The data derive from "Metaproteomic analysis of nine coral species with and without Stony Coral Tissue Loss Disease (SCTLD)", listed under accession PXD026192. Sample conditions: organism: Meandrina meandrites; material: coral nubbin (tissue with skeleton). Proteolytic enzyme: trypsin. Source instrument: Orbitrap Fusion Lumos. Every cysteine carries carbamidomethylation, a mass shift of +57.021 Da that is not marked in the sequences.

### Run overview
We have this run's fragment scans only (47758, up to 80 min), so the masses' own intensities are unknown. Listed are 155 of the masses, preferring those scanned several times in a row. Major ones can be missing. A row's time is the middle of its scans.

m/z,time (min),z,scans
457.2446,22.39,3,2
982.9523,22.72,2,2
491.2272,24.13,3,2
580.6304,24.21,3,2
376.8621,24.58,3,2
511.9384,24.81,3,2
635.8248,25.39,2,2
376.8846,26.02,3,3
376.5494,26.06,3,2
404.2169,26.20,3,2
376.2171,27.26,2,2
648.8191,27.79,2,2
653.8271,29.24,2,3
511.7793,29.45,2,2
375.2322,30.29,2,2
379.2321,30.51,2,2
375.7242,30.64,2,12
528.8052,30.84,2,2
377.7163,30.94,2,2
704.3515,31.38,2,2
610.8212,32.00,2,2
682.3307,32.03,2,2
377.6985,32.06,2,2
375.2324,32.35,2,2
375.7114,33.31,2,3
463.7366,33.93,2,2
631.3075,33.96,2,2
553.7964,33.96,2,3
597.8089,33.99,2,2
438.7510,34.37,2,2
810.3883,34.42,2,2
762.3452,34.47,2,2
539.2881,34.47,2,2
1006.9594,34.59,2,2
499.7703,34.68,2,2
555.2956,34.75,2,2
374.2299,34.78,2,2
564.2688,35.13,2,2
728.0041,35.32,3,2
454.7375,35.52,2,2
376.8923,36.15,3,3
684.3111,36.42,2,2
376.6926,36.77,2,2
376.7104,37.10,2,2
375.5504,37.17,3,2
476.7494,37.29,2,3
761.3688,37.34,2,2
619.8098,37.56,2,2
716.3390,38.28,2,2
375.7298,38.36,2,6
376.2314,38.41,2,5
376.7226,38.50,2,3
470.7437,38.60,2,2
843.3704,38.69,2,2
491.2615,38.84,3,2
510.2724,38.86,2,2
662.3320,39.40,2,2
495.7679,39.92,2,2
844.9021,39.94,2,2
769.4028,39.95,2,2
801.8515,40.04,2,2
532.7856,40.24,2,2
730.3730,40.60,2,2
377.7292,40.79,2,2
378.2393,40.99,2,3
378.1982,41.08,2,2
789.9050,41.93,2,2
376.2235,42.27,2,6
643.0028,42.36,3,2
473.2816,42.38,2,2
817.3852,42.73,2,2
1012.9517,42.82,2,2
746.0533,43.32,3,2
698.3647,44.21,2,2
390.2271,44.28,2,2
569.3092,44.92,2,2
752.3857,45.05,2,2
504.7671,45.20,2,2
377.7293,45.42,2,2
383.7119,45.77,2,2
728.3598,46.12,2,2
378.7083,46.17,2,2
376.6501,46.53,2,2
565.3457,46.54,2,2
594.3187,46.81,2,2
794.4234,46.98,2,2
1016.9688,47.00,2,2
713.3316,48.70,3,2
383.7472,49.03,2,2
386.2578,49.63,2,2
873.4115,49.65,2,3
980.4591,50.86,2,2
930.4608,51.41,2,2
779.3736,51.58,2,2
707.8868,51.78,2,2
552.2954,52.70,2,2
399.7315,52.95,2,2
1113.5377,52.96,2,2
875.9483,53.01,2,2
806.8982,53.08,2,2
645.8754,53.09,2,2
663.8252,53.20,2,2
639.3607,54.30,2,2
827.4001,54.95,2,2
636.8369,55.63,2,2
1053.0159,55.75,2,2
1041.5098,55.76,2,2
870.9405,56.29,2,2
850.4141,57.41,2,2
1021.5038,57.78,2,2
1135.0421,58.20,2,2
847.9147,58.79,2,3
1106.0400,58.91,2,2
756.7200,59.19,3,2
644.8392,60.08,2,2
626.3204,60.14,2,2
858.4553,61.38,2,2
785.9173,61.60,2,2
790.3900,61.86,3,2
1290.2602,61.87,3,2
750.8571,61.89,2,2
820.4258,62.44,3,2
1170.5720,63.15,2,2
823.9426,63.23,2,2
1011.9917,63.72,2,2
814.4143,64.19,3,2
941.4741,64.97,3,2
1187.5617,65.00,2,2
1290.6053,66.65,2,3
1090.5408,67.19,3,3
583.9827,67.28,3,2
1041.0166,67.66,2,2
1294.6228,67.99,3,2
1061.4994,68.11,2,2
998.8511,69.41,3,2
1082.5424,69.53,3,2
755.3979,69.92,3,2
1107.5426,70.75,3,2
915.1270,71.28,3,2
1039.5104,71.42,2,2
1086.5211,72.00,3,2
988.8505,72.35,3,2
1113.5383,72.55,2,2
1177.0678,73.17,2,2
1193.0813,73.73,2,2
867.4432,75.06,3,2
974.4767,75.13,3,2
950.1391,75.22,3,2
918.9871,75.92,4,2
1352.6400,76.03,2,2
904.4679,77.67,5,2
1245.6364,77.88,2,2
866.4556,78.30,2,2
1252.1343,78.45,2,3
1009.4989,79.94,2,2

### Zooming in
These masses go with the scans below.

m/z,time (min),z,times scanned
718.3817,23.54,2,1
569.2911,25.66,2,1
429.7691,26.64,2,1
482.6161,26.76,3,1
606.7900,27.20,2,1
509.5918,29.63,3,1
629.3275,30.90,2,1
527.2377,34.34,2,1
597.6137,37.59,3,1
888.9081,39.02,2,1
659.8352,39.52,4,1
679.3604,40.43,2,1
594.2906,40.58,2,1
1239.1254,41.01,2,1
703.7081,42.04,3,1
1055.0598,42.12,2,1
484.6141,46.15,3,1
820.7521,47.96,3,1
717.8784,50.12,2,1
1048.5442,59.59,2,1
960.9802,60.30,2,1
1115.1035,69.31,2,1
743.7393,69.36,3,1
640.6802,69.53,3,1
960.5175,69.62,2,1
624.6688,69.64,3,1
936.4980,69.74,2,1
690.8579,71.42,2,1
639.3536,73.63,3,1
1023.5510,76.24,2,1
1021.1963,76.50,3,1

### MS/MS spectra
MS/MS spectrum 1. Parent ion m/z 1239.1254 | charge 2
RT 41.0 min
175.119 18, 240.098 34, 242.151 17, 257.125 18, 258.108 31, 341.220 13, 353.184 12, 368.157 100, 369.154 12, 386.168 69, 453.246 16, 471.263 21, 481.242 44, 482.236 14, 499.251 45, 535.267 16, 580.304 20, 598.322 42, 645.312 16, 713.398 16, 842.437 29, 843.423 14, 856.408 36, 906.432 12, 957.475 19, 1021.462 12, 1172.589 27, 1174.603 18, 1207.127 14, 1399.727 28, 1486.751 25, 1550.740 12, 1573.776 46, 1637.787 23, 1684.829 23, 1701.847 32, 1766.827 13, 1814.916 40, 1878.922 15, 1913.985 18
Explained peaks: y1 at 175.119; y4 at 535.267; y7 at 906.432; y8 at 1021.462; y14 at 1550.740; y15 at 1637.787; y17 at 1878.922; b2 at 258.108; b3 at 386.168; b4 at 499.251; b5 at 598.322; y6-CH4SO at 713.398; y7-CH4SO at 842.437; y10-CH4SO at 1172.589; y13-CH4SO at 1399.727; y14-CH4SO at 1486.751; y15-CH4SO at 1573.776; y16-CH4SO at 1701.847; y17-CH4SO at 1814.916; y18-CH4SO at 1913.985; b2-H2O at 240.098; b3-H2O at 368.157; b4-H2O at 481.242; b5-H2O at 580.304; QI internal at 242.151; QQ internal at 257.125; QIV internal at 341.220
Peptide candidates:
1. EQQIVIQSSGGLSKDEIENM(+15.99)VR with an M+1 precursor 0.90

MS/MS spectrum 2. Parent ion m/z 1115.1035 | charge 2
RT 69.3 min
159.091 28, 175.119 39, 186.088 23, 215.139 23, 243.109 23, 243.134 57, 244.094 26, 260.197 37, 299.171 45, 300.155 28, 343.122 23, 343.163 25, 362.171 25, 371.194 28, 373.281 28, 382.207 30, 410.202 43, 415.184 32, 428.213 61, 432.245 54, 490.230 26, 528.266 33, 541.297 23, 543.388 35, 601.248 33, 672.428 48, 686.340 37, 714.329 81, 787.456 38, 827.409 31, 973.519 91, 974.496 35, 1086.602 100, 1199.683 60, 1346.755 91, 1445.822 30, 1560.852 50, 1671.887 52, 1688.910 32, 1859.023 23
Explained peaks: y2 at 260.197; y3 at 373.281; y5 at 543.388; y6 at 672.428; y7 at 787.456; y9 at 973.519; y10 at 1086.602; y11 at 1199.683; y12 at 1346.755; y13 at 1445.822; y14 at 1560.852; y15 at 1688.910; y17 at 1859.023; b2 at 243.134; b3 at 371.194; b4 at 428.213; b5 at 541.297; y15-NH3 at 1671.887; b4-H2O at 410.202; a2 at 215.139; QG internal at 186.088; QD internal at 244.094; QGI internal at 299.171; LGE internal at 300.155; QDV internal at 343.163; DVF internal at 362.171; LGED internal at 415.184; QDVF internal at 490.230
Peptide candidates:
1. LEQGIQDVFILGEDEGLILK 0.99

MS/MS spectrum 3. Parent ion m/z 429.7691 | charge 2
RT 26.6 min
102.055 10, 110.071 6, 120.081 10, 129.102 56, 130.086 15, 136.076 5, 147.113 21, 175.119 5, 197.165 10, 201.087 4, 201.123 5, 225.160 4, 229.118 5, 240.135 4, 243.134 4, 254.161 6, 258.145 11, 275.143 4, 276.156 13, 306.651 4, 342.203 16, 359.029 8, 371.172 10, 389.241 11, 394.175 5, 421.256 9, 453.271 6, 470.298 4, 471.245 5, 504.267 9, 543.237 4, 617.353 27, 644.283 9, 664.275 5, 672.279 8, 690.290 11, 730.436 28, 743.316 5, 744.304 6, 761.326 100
Explained peaks: y1 at 147.113; y2 at 276.156; y3 at 389.241; y4 at 504.267; y5 at 617.353; y6 at 730.436; b4 at 470.298; y1-H2O at 129.102; y1-NH3 at 130.086; y2-H2O at 258.145; b2-NH3 at 225.160; b4-NH3 at 453.271; parent-NH3 2+ at 421.256; ILD internal at 342.203; LDIE internal at 471.245; E immonium at 102.055
Peptide candidates:
1. KILDIEK 0.20
2. KLIDLEK 0.20
3. KILDLEK 0.20
4. KLIDIEK 0.20

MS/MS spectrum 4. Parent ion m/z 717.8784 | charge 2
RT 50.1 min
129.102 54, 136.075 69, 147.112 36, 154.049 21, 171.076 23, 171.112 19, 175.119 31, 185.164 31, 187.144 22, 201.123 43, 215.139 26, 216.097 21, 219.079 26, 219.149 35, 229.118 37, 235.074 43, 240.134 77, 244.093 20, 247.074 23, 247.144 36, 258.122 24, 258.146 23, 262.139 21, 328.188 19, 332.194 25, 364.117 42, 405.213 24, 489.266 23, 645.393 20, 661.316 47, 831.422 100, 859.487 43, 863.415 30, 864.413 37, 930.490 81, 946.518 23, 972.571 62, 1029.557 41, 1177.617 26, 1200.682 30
Explained peaks: y1 at 147.112; y4 at 332.194; y7 at 645.393; y9 at 859.487; y10 at 972.571; y12 at 1200.682; b2 at 235.074; b3 at 364.117; y1-H2O at 129.102; y2-NH3 at 201.123; y3-NH3 at 258.146; b2-CH4SO at 171.076; VID internal at 328.188
Peptide candidates:
1. SM(+15.99)EVIDVSLLGGAK 0.99

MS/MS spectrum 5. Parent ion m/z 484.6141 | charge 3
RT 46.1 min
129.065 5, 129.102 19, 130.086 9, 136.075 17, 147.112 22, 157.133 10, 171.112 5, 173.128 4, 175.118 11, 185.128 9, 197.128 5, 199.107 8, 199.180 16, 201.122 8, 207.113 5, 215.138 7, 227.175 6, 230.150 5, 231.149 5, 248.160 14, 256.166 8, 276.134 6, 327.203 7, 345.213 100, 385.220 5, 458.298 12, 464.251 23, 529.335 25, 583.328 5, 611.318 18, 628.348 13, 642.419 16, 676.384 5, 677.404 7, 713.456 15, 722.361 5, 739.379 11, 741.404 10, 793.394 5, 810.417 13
Explained peaks: y1 at 147.112; y2 at 248.160; y3 at 345.213; y4 at 458.298; y5 at 529.335; y6 at 642.419; y7 at 713.456; b2 at 230.150; b4 at 464.251; b5 at 611.318; b6 at 739.379; b7 at 810.417; y1-H2O at 129.102; y1-NH3 at 130.086; y3-H2O at 327.203; y5-H2O 2+ at 256.166; b7-NH3 at 793.394; a5 at 583.328; AL-CO internal at 157.133; PT-CO internal at 171.112; AL internal at 185.128; PT internal at 199.107; FQ internal at 276.134
Peptide candidates:
1. KTSFFQALAIPTK 0.99

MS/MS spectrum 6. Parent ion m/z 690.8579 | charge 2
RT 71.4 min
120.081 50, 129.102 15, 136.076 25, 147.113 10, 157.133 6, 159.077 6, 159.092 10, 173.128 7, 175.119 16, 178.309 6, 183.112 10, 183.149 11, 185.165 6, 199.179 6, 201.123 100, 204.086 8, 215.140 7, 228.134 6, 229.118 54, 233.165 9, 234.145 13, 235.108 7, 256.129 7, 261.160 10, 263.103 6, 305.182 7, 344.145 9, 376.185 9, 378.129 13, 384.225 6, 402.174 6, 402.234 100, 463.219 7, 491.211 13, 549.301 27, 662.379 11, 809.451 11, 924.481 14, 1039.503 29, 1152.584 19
Explained peaks: y1 at 147.113; y2 at 234.145; y3 at 305.182; y4 at 402.234; y5 at 549.301; y7 at 809.451; y8 at 924.481; y9 at 1039.503; y10 at 1152.584; b2 at 229.118; y1-H2O at 129.102; y4-H2O at 384.225; a2 at 201.123; AS internal at 159.077; FL-CO internal at 233.165; DF-CO internal at 235.108; PAS internal at 256.129; FL internal at 261.160; DF internal at 263.103; LDD internal at 344.145; DFL internal at 376.185; DDF internal at 378.129; LDDF internal at 491.211; F immonium at 120.081
Peptide candidates:
1. DLLDDFLFPASK 0.85
2. DLVEDFIFPASK 0.10

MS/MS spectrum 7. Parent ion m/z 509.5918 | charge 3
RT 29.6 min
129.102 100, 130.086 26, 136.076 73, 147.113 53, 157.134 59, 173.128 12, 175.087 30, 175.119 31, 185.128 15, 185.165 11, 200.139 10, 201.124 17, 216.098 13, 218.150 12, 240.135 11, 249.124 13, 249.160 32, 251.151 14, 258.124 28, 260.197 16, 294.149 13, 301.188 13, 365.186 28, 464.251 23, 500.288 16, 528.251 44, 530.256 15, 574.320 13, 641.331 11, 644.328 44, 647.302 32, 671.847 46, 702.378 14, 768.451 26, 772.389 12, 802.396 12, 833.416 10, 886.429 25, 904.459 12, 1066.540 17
Explained peaks: y1 at 147.113; y2 at 294.149; y3 at 365.186; y4 at 528.251; y5 at 641.331; b6 at 644.328; b8 at 772.389; b9 at 886.429; y1-H2O at 129.102; y1-NH3 at 130.086; y3-CH4SO at 301.188; y4-CH4SO at 464.251; Y immonium at 136.076
Peptide candidates:
1. KLTDADAGNLYAM(+15.99)K 0.99

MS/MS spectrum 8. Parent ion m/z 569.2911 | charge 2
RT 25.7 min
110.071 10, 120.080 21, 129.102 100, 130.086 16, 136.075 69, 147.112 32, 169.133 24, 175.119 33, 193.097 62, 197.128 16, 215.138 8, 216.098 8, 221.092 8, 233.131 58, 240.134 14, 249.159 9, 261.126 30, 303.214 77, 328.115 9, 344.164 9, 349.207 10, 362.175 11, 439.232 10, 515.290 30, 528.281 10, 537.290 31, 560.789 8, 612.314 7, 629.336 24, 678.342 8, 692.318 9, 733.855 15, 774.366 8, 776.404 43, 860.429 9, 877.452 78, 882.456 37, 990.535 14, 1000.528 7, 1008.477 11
Explained peaks: y1 at 175.119; y2 at 303.214; y4 at 515.290; y5 at 629.336; y6 at 776.404; y7 at 877.452; y7 2+ at 439.232; y8 at 990.535; b2 at 261.126; b3 at 362.175; y5-NH3 at 612.314; y7-NH3 at 860.429; b2-CH4SO at 197.128; b3-H2O at 344.164; a2 at 233.131; parent-CH4SO 2+ at 537.290; LT internal at 215.138; F immonium at 120.080
Peptide candidates:
1. M(+15.99)LTFNPDKR 0.99

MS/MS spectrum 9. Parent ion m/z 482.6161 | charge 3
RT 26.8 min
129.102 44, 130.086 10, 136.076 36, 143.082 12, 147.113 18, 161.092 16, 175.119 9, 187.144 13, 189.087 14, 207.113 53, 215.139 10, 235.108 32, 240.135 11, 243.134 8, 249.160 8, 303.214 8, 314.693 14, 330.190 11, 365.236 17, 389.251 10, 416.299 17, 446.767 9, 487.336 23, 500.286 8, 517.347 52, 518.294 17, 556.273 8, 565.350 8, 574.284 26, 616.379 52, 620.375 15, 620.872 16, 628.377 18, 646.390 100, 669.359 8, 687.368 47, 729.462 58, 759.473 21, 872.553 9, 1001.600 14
Explained peaks: -
Peptide candidates: unassigned

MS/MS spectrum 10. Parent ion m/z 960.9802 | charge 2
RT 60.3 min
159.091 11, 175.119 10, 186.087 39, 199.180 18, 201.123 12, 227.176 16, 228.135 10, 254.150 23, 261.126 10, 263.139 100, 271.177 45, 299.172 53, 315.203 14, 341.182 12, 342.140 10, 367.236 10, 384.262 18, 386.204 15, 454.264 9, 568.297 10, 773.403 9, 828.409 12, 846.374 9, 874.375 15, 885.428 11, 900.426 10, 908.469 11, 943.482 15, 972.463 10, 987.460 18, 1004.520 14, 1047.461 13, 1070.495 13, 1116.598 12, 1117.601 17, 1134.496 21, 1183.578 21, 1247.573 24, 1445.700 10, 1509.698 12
Explained peaks: y2 at 263.139; y6 at 773.403; y14 at 1509.698; b3 at 186.087; b4 at 299.172; y14-CH4SO at 1445.700; a4 at 271.177
Peptide candidates:
1. GGALLSSTSGPGYHIM(+15.99)IPF 0.80

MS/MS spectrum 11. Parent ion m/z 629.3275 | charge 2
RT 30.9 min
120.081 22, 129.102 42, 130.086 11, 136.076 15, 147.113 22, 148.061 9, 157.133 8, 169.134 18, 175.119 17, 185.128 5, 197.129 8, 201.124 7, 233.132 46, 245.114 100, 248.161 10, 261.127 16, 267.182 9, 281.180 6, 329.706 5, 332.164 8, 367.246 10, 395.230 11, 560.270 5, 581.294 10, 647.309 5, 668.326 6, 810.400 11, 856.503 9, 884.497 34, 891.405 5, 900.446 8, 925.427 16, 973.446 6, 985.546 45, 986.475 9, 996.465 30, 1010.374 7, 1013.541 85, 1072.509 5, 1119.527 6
Explained peaks: y1 at 148.061; y2 at 245.114; y8 at 891.405; b3 at 367.246; b5 2+ at 281.180; b6 2+ at 329.706; b8 at 884.497; b9 at 1013.541; a8 at 856.503; a9 at 985.546; PPPPEE internal at 647.309
Peptide candidates:
1. LPRPPPPEEPE 0.99

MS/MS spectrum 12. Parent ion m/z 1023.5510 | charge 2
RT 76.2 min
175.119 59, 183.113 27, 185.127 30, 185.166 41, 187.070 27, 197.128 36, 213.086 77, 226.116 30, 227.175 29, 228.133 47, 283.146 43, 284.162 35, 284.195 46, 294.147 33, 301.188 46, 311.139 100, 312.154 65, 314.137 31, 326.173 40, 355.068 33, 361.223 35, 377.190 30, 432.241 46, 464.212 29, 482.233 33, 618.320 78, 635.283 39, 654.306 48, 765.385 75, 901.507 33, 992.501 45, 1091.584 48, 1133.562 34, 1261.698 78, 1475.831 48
Explained peaks: y4 at 432.241; y5 at 618.320; y6 at 765.385; y8 at 992.501; y9 at 1091.584; y11 at 1261.698; y13 at 1475.831; b2 at 213.086; b3 at 312.154; b3-H2O at 294.147; b5-H2O at 482.233; b7-H2O at 654.306; a3 at 284.162; PV internal at 197.128; VQ internal at 228.133; LGI internal at 284.195
Peptide candidates:
1. DPVTSATLGIVQVFWGLDK 0.99

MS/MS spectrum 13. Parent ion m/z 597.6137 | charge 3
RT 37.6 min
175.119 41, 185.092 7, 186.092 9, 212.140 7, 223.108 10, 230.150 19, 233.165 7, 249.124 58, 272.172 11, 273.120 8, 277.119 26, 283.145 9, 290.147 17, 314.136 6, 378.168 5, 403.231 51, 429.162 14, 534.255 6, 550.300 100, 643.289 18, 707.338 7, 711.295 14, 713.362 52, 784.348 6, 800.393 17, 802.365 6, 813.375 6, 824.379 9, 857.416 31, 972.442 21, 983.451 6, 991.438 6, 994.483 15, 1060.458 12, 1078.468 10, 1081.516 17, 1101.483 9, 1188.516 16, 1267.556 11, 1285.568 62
Explained peaks: -
Peptide candidates: no peptide assigned

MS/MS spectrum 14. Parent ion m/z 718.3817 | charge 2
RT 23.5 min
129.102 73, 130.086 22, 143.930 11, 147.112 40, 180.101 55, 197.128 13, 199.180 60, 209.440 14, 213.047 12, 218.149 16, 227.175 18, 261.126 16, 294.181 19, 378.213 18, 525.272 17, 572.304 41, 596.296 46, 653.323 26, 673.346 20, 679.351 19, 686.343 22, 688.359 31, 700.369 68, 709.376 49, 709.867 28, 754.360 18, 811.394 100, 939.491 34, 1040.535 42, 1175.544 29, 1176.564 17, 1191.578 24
Explained peaks: -
Peptide candidates: unknown

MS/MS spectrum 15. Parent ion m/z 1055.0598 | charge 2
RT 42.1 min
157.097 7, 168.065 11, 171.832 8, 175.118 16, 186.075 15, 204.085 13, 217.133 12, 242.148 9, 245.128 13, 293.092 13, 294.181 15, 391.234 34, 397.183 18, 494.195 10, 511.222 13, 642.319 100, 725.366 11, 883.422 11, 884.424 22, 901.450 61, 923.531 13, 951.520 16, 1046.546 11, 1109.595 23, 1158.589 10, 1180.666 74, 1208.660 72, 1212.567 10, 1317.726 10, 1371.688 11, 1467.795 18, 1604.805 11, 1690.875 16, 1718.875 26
Explained peaks: y2 at 294.181; y3 at 391.234; y8 at 901.450; y11 at 1158.589; y14 at 1467.795; b2 at 242.148; b5 at 642.319; b8 at 951.520; b10 at 1109.595; b11 at 1208.660; b16 at 1718.875; y8-NH3 at 884.424; a8 at 923.531; a11 at 1180.666; a16 at 1690.875; parent-NH3 2+ at 1046.546; GV internal at 157.097; PF-CO internal at 217.133; PF internal at 245.128; PGNQ internal at 397.183; PGNQN internal at 511.222
Peptide candidates:
1. IQREDPLVTGVPGNQNPFK 0.90

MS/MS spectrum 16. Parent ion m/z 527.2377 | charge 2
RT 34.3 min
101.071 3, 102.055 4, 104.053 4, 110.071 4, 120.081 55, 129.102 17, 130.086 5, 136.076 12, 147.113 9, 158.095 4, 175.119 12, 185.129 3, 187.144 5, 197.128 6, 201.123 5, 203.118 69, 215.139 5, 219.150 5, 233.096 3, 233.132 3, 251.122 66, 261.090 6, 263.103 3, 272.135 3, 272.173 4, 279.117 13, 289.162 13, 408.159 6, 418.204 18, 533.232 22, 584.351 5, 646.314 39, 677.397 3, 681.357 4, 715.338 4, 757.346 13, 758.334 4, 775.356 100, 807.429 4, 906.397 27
Explained peaks: y1 at 175.119; y2 at 289.162; y3 at 418.204; y4 at 533.232; y5 at 646.314; y6 at 775.356; y7 at 906.397; b2 at 279.117; b3 at 408.159; y1-NH3 at 158.095; y2-NH3 at 272.135; y6-H2O at 757.346; y6-NH3 at 758.334; a2 at 251.122; ME-CO internal at 233.096; ME internal at 261.090; E immonium at 102.055; M immonium at 104.053; F immonium at 120.081
Peptide candidates:
1. FMELDENR 0.99

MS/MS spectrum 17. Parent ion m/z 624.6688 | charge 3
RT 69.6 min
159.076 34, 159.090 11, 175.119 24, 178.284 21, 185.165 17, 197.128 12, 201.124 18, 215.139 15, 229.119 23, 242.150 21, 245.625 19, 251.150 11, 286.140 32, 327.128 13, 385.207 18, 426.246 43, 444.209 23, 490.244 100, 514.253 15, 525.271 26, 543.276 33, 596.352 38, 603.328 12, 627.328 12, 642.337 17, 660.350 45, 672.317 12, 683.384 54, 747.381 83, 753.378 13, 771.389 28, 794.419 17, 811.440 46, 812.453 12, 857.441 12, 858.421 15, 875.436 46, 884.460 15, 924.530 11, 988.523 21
Explained peaks: y1 at 175.119; y4 at 490.244; y4 2+ at 245.625; y5 at 603.328; y6 at 660.350; y7 at 747.381; y8 at 875.436; y9 at 988.523; b2 at 159.076; b5 at 444.209; b6 at 543.276; b8 at 771.389; y4-CH4SO at 426.246; y6-CH4SO at 596.352; y7-CH4SO at 683.384; y8-CH4SO at 811.440; y8-NH3 at 858.421; y9-CH4SO at 924.530; b6-H2O at 525.271; b8-H2O at 753.378; VE-CO internal at 201.124; VE internal at 229.119; LQ internal at 242.150; AVD internal at 286.140; VDAV internal at 385.207
Peptide candidates:
1. SAVDAVVEILQSGIPM(+15.99)AR 0.99

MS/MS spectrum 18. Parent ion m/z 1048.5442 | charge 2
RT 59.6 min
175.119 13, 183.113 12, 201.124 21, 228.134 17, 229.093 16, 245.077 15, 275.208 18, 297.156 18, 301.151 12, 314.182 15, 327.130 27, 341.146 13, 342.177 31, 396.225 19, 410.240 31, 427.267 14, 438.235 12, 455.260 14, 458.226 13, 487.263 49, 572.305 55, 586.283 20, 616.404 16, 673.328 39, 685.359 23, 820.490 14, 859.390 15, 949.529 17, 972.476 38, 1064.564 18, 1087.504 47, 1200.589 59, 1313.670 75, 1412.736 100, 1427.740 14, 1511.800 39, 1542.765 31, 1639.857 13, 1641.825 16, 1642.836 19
Explained peaks: y2 at 275.208; y5 at 616.404; y7 at 820.490; y8 at 949.529; y9 at 1064.564; y12 at 1427.740; y13 at 1542.765; y14 at 1641.825; b3 at 228.134; b4 at 342.177; b5 at 455.260; b5-NH3 at 438.235; a4 at 314.182; a5 at 427.267; GGN internal at 229.093; y14 M+1 at 1642.836
Peptide candidates:
1. LGGNLVDSYLDEGFLLDKK 0.90

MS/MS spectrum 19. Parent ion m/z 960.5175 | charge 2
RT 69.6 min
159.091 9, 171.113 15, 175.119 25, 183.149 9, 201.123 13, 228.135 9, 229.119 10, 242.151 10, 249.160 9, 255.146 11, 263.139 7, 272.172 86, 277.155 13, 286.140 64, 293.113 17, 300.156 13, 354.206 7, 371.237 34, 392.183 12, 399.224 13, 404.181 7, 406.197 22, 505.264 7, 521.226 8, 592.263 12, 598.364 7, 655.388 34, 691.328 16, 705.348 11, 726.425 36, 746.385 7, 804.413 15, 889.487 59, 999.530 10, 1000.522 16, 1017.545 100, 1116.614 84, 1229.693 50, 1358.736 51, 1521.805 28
Explained peaks: y1 at 175.119; y2 at 272.172; y3 at 371.237; y5 at 598.364; y6 at 655.388; y7 at 726.425; y8 at 889.487; y9 at 1017.545; y10 at 1116.614; y11 at 1229.693; y12 at 1358.736; y13 at 1521.805; b2 at 171.113; b3 at 286.140; b4 at 399.224; b6 at 691.328; b7 at 804.413; y2-NH3 at 255.146; y9-NH3 at 1000.522; DL-CO internal at 201.123; VQ internal at 228.135; DL internal at 229.119; LY-CO internal at 249.160; LY internal at 277.155; YE internal at 293.113; ADL internal at 300.156; DLY internal at 392.183; LYE internal at 406.197; YELV internal at 505.264; DLYE internal at 521.226
Peptide candidates:
1. VADLYELVQYAGNIVPR 0.99

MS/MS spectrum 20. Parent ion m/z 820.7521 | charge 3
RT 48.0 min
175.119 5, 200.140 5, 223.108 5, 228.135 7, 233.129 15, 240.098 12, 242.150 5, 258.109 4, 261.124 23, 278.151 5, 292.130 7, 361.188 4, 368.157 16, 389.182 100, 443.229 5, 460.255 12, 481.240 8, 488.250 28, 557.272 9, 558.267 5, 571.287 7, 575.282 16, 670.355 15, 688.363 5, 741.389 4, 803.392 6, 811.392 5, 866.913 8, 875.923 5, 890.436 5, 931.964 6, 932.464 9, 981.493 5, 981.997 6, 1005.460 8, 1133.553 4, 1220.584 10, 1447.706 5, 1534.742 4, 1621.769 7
Explained peaks: y1 at 175.119; y7 at 890.436; y8 at 1005.460; y9 at 1133.553; y10 at 1220.584; y13 at 1447.706; y14 at 1534.742; y15 at 1621.769; y15 2+ at 811.392; y17 2+ at 931.964; y18 2+ at 981.493; b2 at 258.109; y16-NH3 2+ at 866.913; b2-H2O at 240.098; b3-H2O at 368.157; b4-H2O at 481.240; GGL internal at 228.135; y17 2+ M+1 at 932.464; y18 2+ M+1 at 981.997
Peptide candidates:
1. EQQIVIQSSGGLSKDEIENMVR 0.99

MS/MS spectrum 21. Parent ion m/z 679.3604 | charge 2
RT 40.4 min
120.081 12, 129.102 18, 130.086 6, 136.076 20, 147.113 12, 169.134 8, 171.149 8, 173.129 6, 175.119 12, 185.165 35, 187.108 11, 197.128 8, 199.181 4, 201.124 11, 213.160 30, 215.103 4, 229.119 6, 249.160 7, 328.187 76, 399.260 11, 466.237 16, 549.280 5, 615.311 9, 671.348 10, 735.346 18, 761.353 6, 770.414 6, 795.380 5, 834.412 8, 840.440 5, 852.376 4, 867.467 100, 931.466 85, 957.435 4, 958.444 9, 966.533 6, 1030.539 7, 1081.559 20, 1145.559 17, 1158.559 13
Explained peaks: y1 at 175.119; y5 at 549.280; y7 at 735.346; y8 at 834.412; y9 at 931.466; y9 2+ at 466.237; y10 at 1030.539; y11 at 1145.559; b2 at 213.160; b3 at 328.187; y7-CH4SO at 671.348; y8-CH4SO at 770.414; y9-CH4SO at 867.467; y10-CH4SO at 966.533; y11-CH4SO at 1081.559; a2 at 185.165; VP-CO internal at 169.134; VD-CO internal at 187.108; VP internal at 197.128; VD internal at 215.103
Peptide candidates:
1. IVDVPVGEGM(+15.99)LGR 0.99

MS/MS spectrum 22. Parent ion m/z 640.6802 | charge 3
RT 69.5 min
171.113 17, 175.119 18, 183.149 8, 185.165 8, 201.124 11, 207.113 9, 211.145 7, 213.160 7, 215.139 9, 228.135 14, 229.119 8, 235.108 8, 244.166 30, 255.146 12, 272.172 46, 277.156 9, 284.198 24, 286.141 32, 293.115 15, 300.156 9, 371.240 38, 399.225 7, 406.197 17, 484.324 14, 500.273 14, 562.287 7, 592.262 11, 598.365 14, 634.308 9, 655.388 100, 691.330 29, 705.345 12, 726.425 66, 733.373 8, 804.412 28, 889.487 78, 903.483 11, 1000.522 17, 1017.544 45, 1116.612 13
Same neutral mass as scan 19, in a different charge state and at about the same time. Shared peaks include scan 19's y2, y3, y5, y6, y7, y8, y9 and y10.
Explained peaks: y1 at 175.119; y2 at 272.172; y3 at 371.240; y4 at 484.324; y5 at 598.365; y6 at 655.388; y7 at 726.425; y8 at 889.487; y9 at 1017.544; y10 at 1116.612; b2 at 171.113; b3 at 286.141; b4 at 399.225; b5 at 562.287; b6 at 691.330; b7 at 804.412; b8 at 903.483; y2-NH3 at 255.146; y9-NH3 at 1000.522; LV-CO internal at 185.165; DL-CO internal at 201.124; YA-CO internal at 207.113; LV internal at 213.160; VQ internal at 228.135; DL internal at 229.119; YA internal at 235.108; LY internal at 277.156; YE internal at 293.115; ADL internal at 300.156; LYE internal at 406.197
Peptide candidates:
1. VADLYELVQYAGNIVPR 0.99

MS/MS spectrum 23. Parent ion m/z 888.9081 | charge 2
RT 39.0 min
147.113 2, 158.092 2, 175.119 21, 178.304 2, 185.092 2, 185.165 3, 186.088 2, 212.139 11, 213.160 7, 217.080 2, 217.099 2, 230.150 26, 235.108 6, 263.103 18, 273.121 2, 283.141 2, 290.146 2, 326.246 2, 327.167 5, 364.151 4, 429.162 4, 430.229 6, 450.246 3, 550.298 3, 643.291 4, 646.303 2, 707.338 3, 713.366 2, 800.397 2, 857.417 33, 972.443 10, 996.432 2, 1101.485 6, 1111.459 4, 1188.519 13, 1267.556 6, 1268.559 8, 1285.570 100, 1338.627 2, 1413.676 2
Explained peaks: y1 at 175.119; y2 at 290.146; y4 at 550.298; y5 at 713.366; y6 at 800.397; y7 at 857.417; y8 at 972.443; y9 at 1101.485; y10 at 1188.519; y11 at 1285.570; y11 2+ at 643.291; y12 at 1413.676; y12 2+ at 707.338; b2 at 263.103; b3 at 364.151; y1-NH3 at 158.092; y2-NH3 at 273.121; y11-H2O at 1267.556; y11-NH3 at 1268.559; a2 at 235.108; PS internal at 185.092; TK-H2O internal at 212.139; DT internal at 217.080; TK internal at 230.150; PSED internal at 429.162
Peptide candidates:
1. FDTKPSEDGSYFIDR 0.99

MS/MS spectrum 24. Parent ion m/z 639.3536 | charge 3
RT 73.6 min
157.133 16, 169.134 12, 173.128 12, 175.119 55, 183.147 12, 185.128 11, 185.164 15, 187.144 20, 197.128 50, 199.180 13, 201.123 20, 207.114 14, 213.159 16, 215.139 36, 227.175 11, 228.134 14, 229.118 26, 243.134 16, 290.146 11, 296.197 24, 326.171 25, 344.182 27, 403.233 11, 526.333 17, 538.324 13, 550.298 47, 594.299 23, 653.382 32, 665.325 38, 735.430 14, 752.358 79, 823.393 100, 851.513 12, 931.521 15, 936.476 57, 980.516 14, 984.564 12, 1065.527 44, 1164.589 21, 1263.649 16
Explained peaks: y1 at 175.119; y2 at 290.146; y3 at 403.233; y4 at 550.298; y5 at 665.325; y6 at 752.358; y7 at 823.393; y8 at 936.476; y9 at 1065.527; y10 at 1164.589; y11 at 1263.649; b2 at 215.139; b3 at 344.182; b6 at 653.382; b8 at 851.513; b2-H2O at 197.128; b3-H2O at 326.171; a2 at 187.144; LA-CO internal at 157.133; LA internal at 185.128; VE-CO internal at 201.123; VE internal at 229.118; EL internal at 243.134; PVV internal at 296.197
Peptide candidates:
1. LTELPVVVELASDFLDR 0.99

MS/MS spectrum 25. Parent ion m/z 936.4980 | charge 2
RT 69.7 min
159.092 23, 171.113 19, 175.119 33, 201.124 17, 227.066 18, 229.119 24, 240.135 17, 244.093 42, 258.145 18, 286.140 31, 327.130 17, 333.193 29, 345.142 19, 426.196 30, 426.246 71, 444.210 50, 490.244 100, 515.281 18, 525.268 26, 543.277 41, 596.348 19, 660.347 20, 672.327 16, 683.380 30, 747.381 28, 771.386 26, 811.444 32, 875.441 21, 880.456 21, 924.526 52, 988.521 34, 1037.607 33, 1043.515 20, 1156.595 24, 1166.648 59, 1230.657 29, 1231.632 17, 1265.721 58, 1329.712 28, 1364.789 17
Same neutral mass as scan 17, in a different charge state and at about the same time. Recurring here: that scan's b6, b8, y1, y4, y6, y7, y8 and y9.
Explained peaks: y1 at 175.119; y4 at 490.244; y6 at 660.347; y7 at 747.381; y8 at 875.441; y9 at 988.521; y11 at 1230.657; y12 at 1329.712; b3 at 258.145; b5 at 444.210; b6 at 543.277; b8 at 771.386; y4-CH4SO at 426.246; y6-CH4SO at 596.348; y7-CH4SO at 683.380; y8-CH4SO at 811.444; y9-CH4SO at 924.526; y10-CH4SO at 1037.607; y11-CH4SO at 1166.648; y12-CH4SO at 1265.721; y13-CH4SO at 1364.789; b3-H2O at 240.135; b5-H2O at 426.196; b6-H2O at 525.268; a6 at 515.281; AV internal at 171.113; VE-CO internal at 201.124; VE internal at 229.119; AVD internal at 286.140
Peptide candidates:
1. SAVDAVVEILQSGIPM(+15.99)AR 0.99

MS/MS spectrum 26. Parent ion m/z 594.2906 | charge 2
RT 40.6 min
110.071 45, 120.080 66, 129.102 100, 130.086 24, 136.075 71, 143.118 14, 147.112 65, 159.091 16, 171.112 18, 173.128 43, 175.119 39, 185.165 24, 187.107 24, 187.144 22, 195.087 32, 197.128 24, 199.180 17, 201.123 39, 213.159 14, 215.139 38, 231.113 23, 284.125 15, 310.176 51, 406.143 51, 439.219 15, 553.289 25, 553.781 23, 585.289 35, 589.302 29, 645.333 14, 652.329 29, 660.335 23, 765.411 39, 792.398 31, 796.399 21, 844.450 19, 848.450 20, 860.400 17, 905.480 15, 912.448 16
Explained peaks: y1 at 147.112; y2 at 310.176; y3 at 439.219; y5 at 652.329; y6 at 765.411; y7 at 912.448; y1-H2O at 129.102; y1-NH3 at 130.086; y7-CH4SO at 848.450; b3-NH3 at 406.143; b7-H2O at 860.400; parent-H2O 2+ at 585.289; F immonium at 120.080; Y immonium at 136.075
Peptide candidates:
1. QFM(+15.99)LNVEYK 0.95

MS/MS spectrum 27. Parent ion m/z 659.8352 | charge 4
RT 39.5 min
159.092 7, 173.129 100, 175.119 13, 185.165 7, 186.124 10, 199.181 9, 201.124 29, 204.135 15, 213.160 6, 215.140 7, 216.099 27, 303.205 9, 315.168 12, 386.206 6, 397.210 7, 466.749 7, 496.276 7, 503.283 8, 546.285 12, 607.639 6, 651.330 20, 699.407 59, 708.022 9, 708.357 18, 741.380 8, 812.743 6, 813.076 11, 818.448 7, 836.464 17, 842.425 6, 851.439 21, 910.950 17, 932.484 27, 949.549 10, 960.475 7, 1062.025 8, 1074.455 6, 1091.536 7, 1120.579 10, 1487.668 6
Explained peaks: y2 at 204.135; y3 at 303.205; y5 at 503.283; y7 at 699.407; y8 at 836.464; y9 at 949.549; y16 2+ at 842.425; y17 2+ at 910.950; y17 3+ at 607.639; y20 3+ at 708.022; y23 3+ at 812.743; b2 at 201.124; y2-H2O at 186.124; y8-H2O at 818.448; a2 at 173.129; VI-CO internal at 185.165; VI internal at 213.160; IT internal at 215.140; TN internal at 216.099; TNV internal at 315.168; TNVA internal at 386.206; PVAE internal at 397.210; PVAEV internal at 496.276; y20 3+ M+1 at 708.357; y23 3+ M+1 at 813.076
Peptide candidates:
1. SITNVAMVHCETSTGVIHPVAEVGK 0.90

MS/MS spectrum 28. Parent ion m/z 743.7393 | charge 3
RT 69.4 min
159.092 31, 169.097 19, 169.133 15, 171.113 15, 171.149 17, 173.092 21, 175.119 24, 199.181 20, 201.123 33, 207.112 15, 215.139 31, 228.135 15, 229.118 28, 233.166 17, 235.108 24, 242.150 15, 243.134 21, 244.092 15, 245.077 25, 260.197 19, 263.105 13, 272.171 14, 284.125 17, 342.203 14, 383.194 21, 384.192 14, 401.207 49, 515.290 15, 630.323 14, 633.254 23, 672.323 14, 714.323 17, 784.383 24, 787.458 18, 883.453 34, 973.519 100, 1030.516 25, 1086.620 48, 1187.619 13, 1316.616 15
The same neutral mass as scan 2, in a different charge state and at about the same time. Recurring here: that scan's b2, y2, y7 and y9.
Explained peaks: y2 at 260.197; y7 at 787.458; y9 at 973.519; b2 at 243.134; b7 at 784.383; b8 at 883.453; b9 at 1030.516; a2 at 215.139
Peptide candidates:
1. LEQGIQDVFILGEDEGLILK 0.90

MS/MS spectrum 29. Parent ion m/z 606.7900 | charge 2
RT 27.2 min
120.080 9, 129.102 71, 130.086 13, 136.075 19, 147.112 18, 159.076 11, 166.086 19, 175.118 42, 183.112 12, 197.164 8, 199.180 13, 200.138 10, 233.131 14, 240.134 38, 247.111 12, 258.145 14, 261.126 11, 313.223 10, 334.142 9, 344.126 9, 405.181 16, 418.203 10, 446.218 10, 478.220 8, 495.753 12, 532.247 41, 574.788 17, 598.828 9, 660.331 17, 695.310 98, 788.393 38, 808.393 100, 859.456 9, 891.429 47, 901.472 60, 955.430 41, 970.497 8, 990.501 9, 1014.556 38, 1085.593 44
Explained peaks: y1 at 175.118; y4 at 532.247; y5 at 695.310; y6 at 808.393; y7 at 955.430; y7 2+ at 478.220; b2 at 258.145; b3 at 405.181; y7-CH4SO at 891.429; y7-CH4SO 2+ at 446.218; b2-H2O at 240.134; parent-CH4SO 2+ at 574.788; M(+15.99)I-CO internal at 233.131; M(+15.99)I internal at 261.126; Y immonium at 136.075
Peptide candidates:
1. EKM(+15.99)IYMPER 0.70

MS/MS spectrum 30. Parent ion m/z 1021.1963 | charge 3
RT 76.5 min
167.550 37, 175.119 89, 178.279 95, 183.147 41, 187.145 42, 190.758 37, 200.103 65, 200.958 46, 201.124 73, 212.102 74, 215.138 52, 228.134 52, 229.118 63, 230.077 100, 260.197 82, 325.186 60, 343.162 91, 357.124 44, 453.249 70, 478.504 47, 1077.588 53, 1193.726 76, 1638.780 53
Explained peaks: -
Peptide candidates: unknown

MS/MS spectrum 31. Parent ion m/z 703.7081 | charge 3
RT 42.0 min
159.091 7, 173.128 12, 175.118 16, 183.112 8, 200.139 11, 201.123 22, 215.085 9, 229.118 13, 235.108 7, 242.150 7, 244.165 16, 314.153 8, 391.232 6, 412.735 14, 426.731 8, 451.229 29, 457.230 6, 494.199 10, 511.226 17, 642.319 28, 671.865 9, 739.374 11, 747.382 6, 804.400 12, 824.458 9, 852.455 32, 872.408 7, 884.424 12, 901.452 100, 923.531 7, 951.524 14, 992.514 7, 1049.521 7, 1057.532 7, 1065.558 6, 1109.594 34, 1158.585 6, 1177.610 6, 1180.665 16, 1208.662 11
Same neutral mass as scan 15, at another charge and at about the same time. Shared peaks include scan 15's b2, b5, b8, b10, b11, y3, y8 and y11.
Explained peaks: y3 at 391.232; y6 at 747.382; y7 at 804.400; y8 at 901.452; y8 2+ at 451.229; y10 at 1057.532; y11 at 1158.585; b2 at 242.150; b5 at 642.319; b6 at 739.374; b7 at 852.455; b7 2+ at 426.731; b8 at 951.524; b10 at 1109.594; b11 at 1208.662; y8-NH3 at 884.424; a7 at 824.458; a8 at 923.531; a11 at 1180.665; VT-CO internal at 173.128; VT-H2O internal at 183.112; VT internal at 201.123; PGNQN internal at 511.226
Peptide candidates:
1. IQREDPLVTGVPGNQNPFK 0.99

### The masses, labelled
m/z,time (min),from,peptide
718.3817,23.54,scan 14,no label
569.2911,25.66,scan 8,M(+15.99)LTFNPDKR
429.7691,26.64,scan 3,KILDIEK (only a guess)
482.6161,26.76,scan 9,no label
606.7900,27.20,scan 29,EKM(+15.99)IYMPER (uncertain)
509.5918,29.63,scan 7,KLTDADAGNLYAM(+15.99)K
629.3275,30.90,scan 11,LPRPPPPEEPE
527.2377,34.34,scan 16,FMELDENR
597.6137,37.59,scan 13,no label
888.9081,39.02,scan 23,FDTKPSEDGSYFIDR
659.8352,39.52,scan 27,SITNVAMVHCETSTGVIHPVAEVGK
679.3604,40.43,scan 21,IVDVPVGEGM(+15.99)LGR
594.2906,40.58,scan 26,QFM(+15.99)LNVEYK
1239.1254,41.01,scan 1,EQQIVIQSSGGLSKDEIENM(+15.99)VR with an M+1 precursor
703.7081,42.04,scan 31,IQREDPLVTGVPGNQNPFK
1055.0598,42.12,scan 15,IQREDPLVTGVPGNQNPFK
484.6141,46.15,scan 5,KTSFFQALAIPTK
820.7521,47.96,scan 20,EQQIVIQSSGGLSKDEIENMVR
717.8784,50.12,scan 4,SM(+15.99)EVIDVSLLGGAK
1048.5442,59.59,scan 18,LGGNLVDSYLDEGFLLDKK
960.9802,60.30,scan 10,GGALLSSTSGPGYHIM(+15.99)IPF (uncertain)
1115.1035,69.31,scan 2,LEQGIQDVFILGEDEGLILK
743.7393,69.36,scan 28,LEQGIQDVFILGEDEGLILK
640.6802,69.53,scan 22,VADLYELVQYAGNIVPR
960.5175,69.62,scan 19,VADLYELVQYAGNIVPR
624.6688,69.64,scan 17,SAVDAVVEILQSGIPM(+15.99)AR
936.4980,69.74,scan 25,SAVDAVVEILQSGIPM(+15.99)AR
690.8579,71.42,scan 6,DLLDDFLFPASK
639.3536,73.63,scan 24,LTELPVVVELASDFLDR
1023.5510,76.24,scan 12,DPVTSATLGIVQVFWGLDK
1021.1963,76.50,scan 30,no label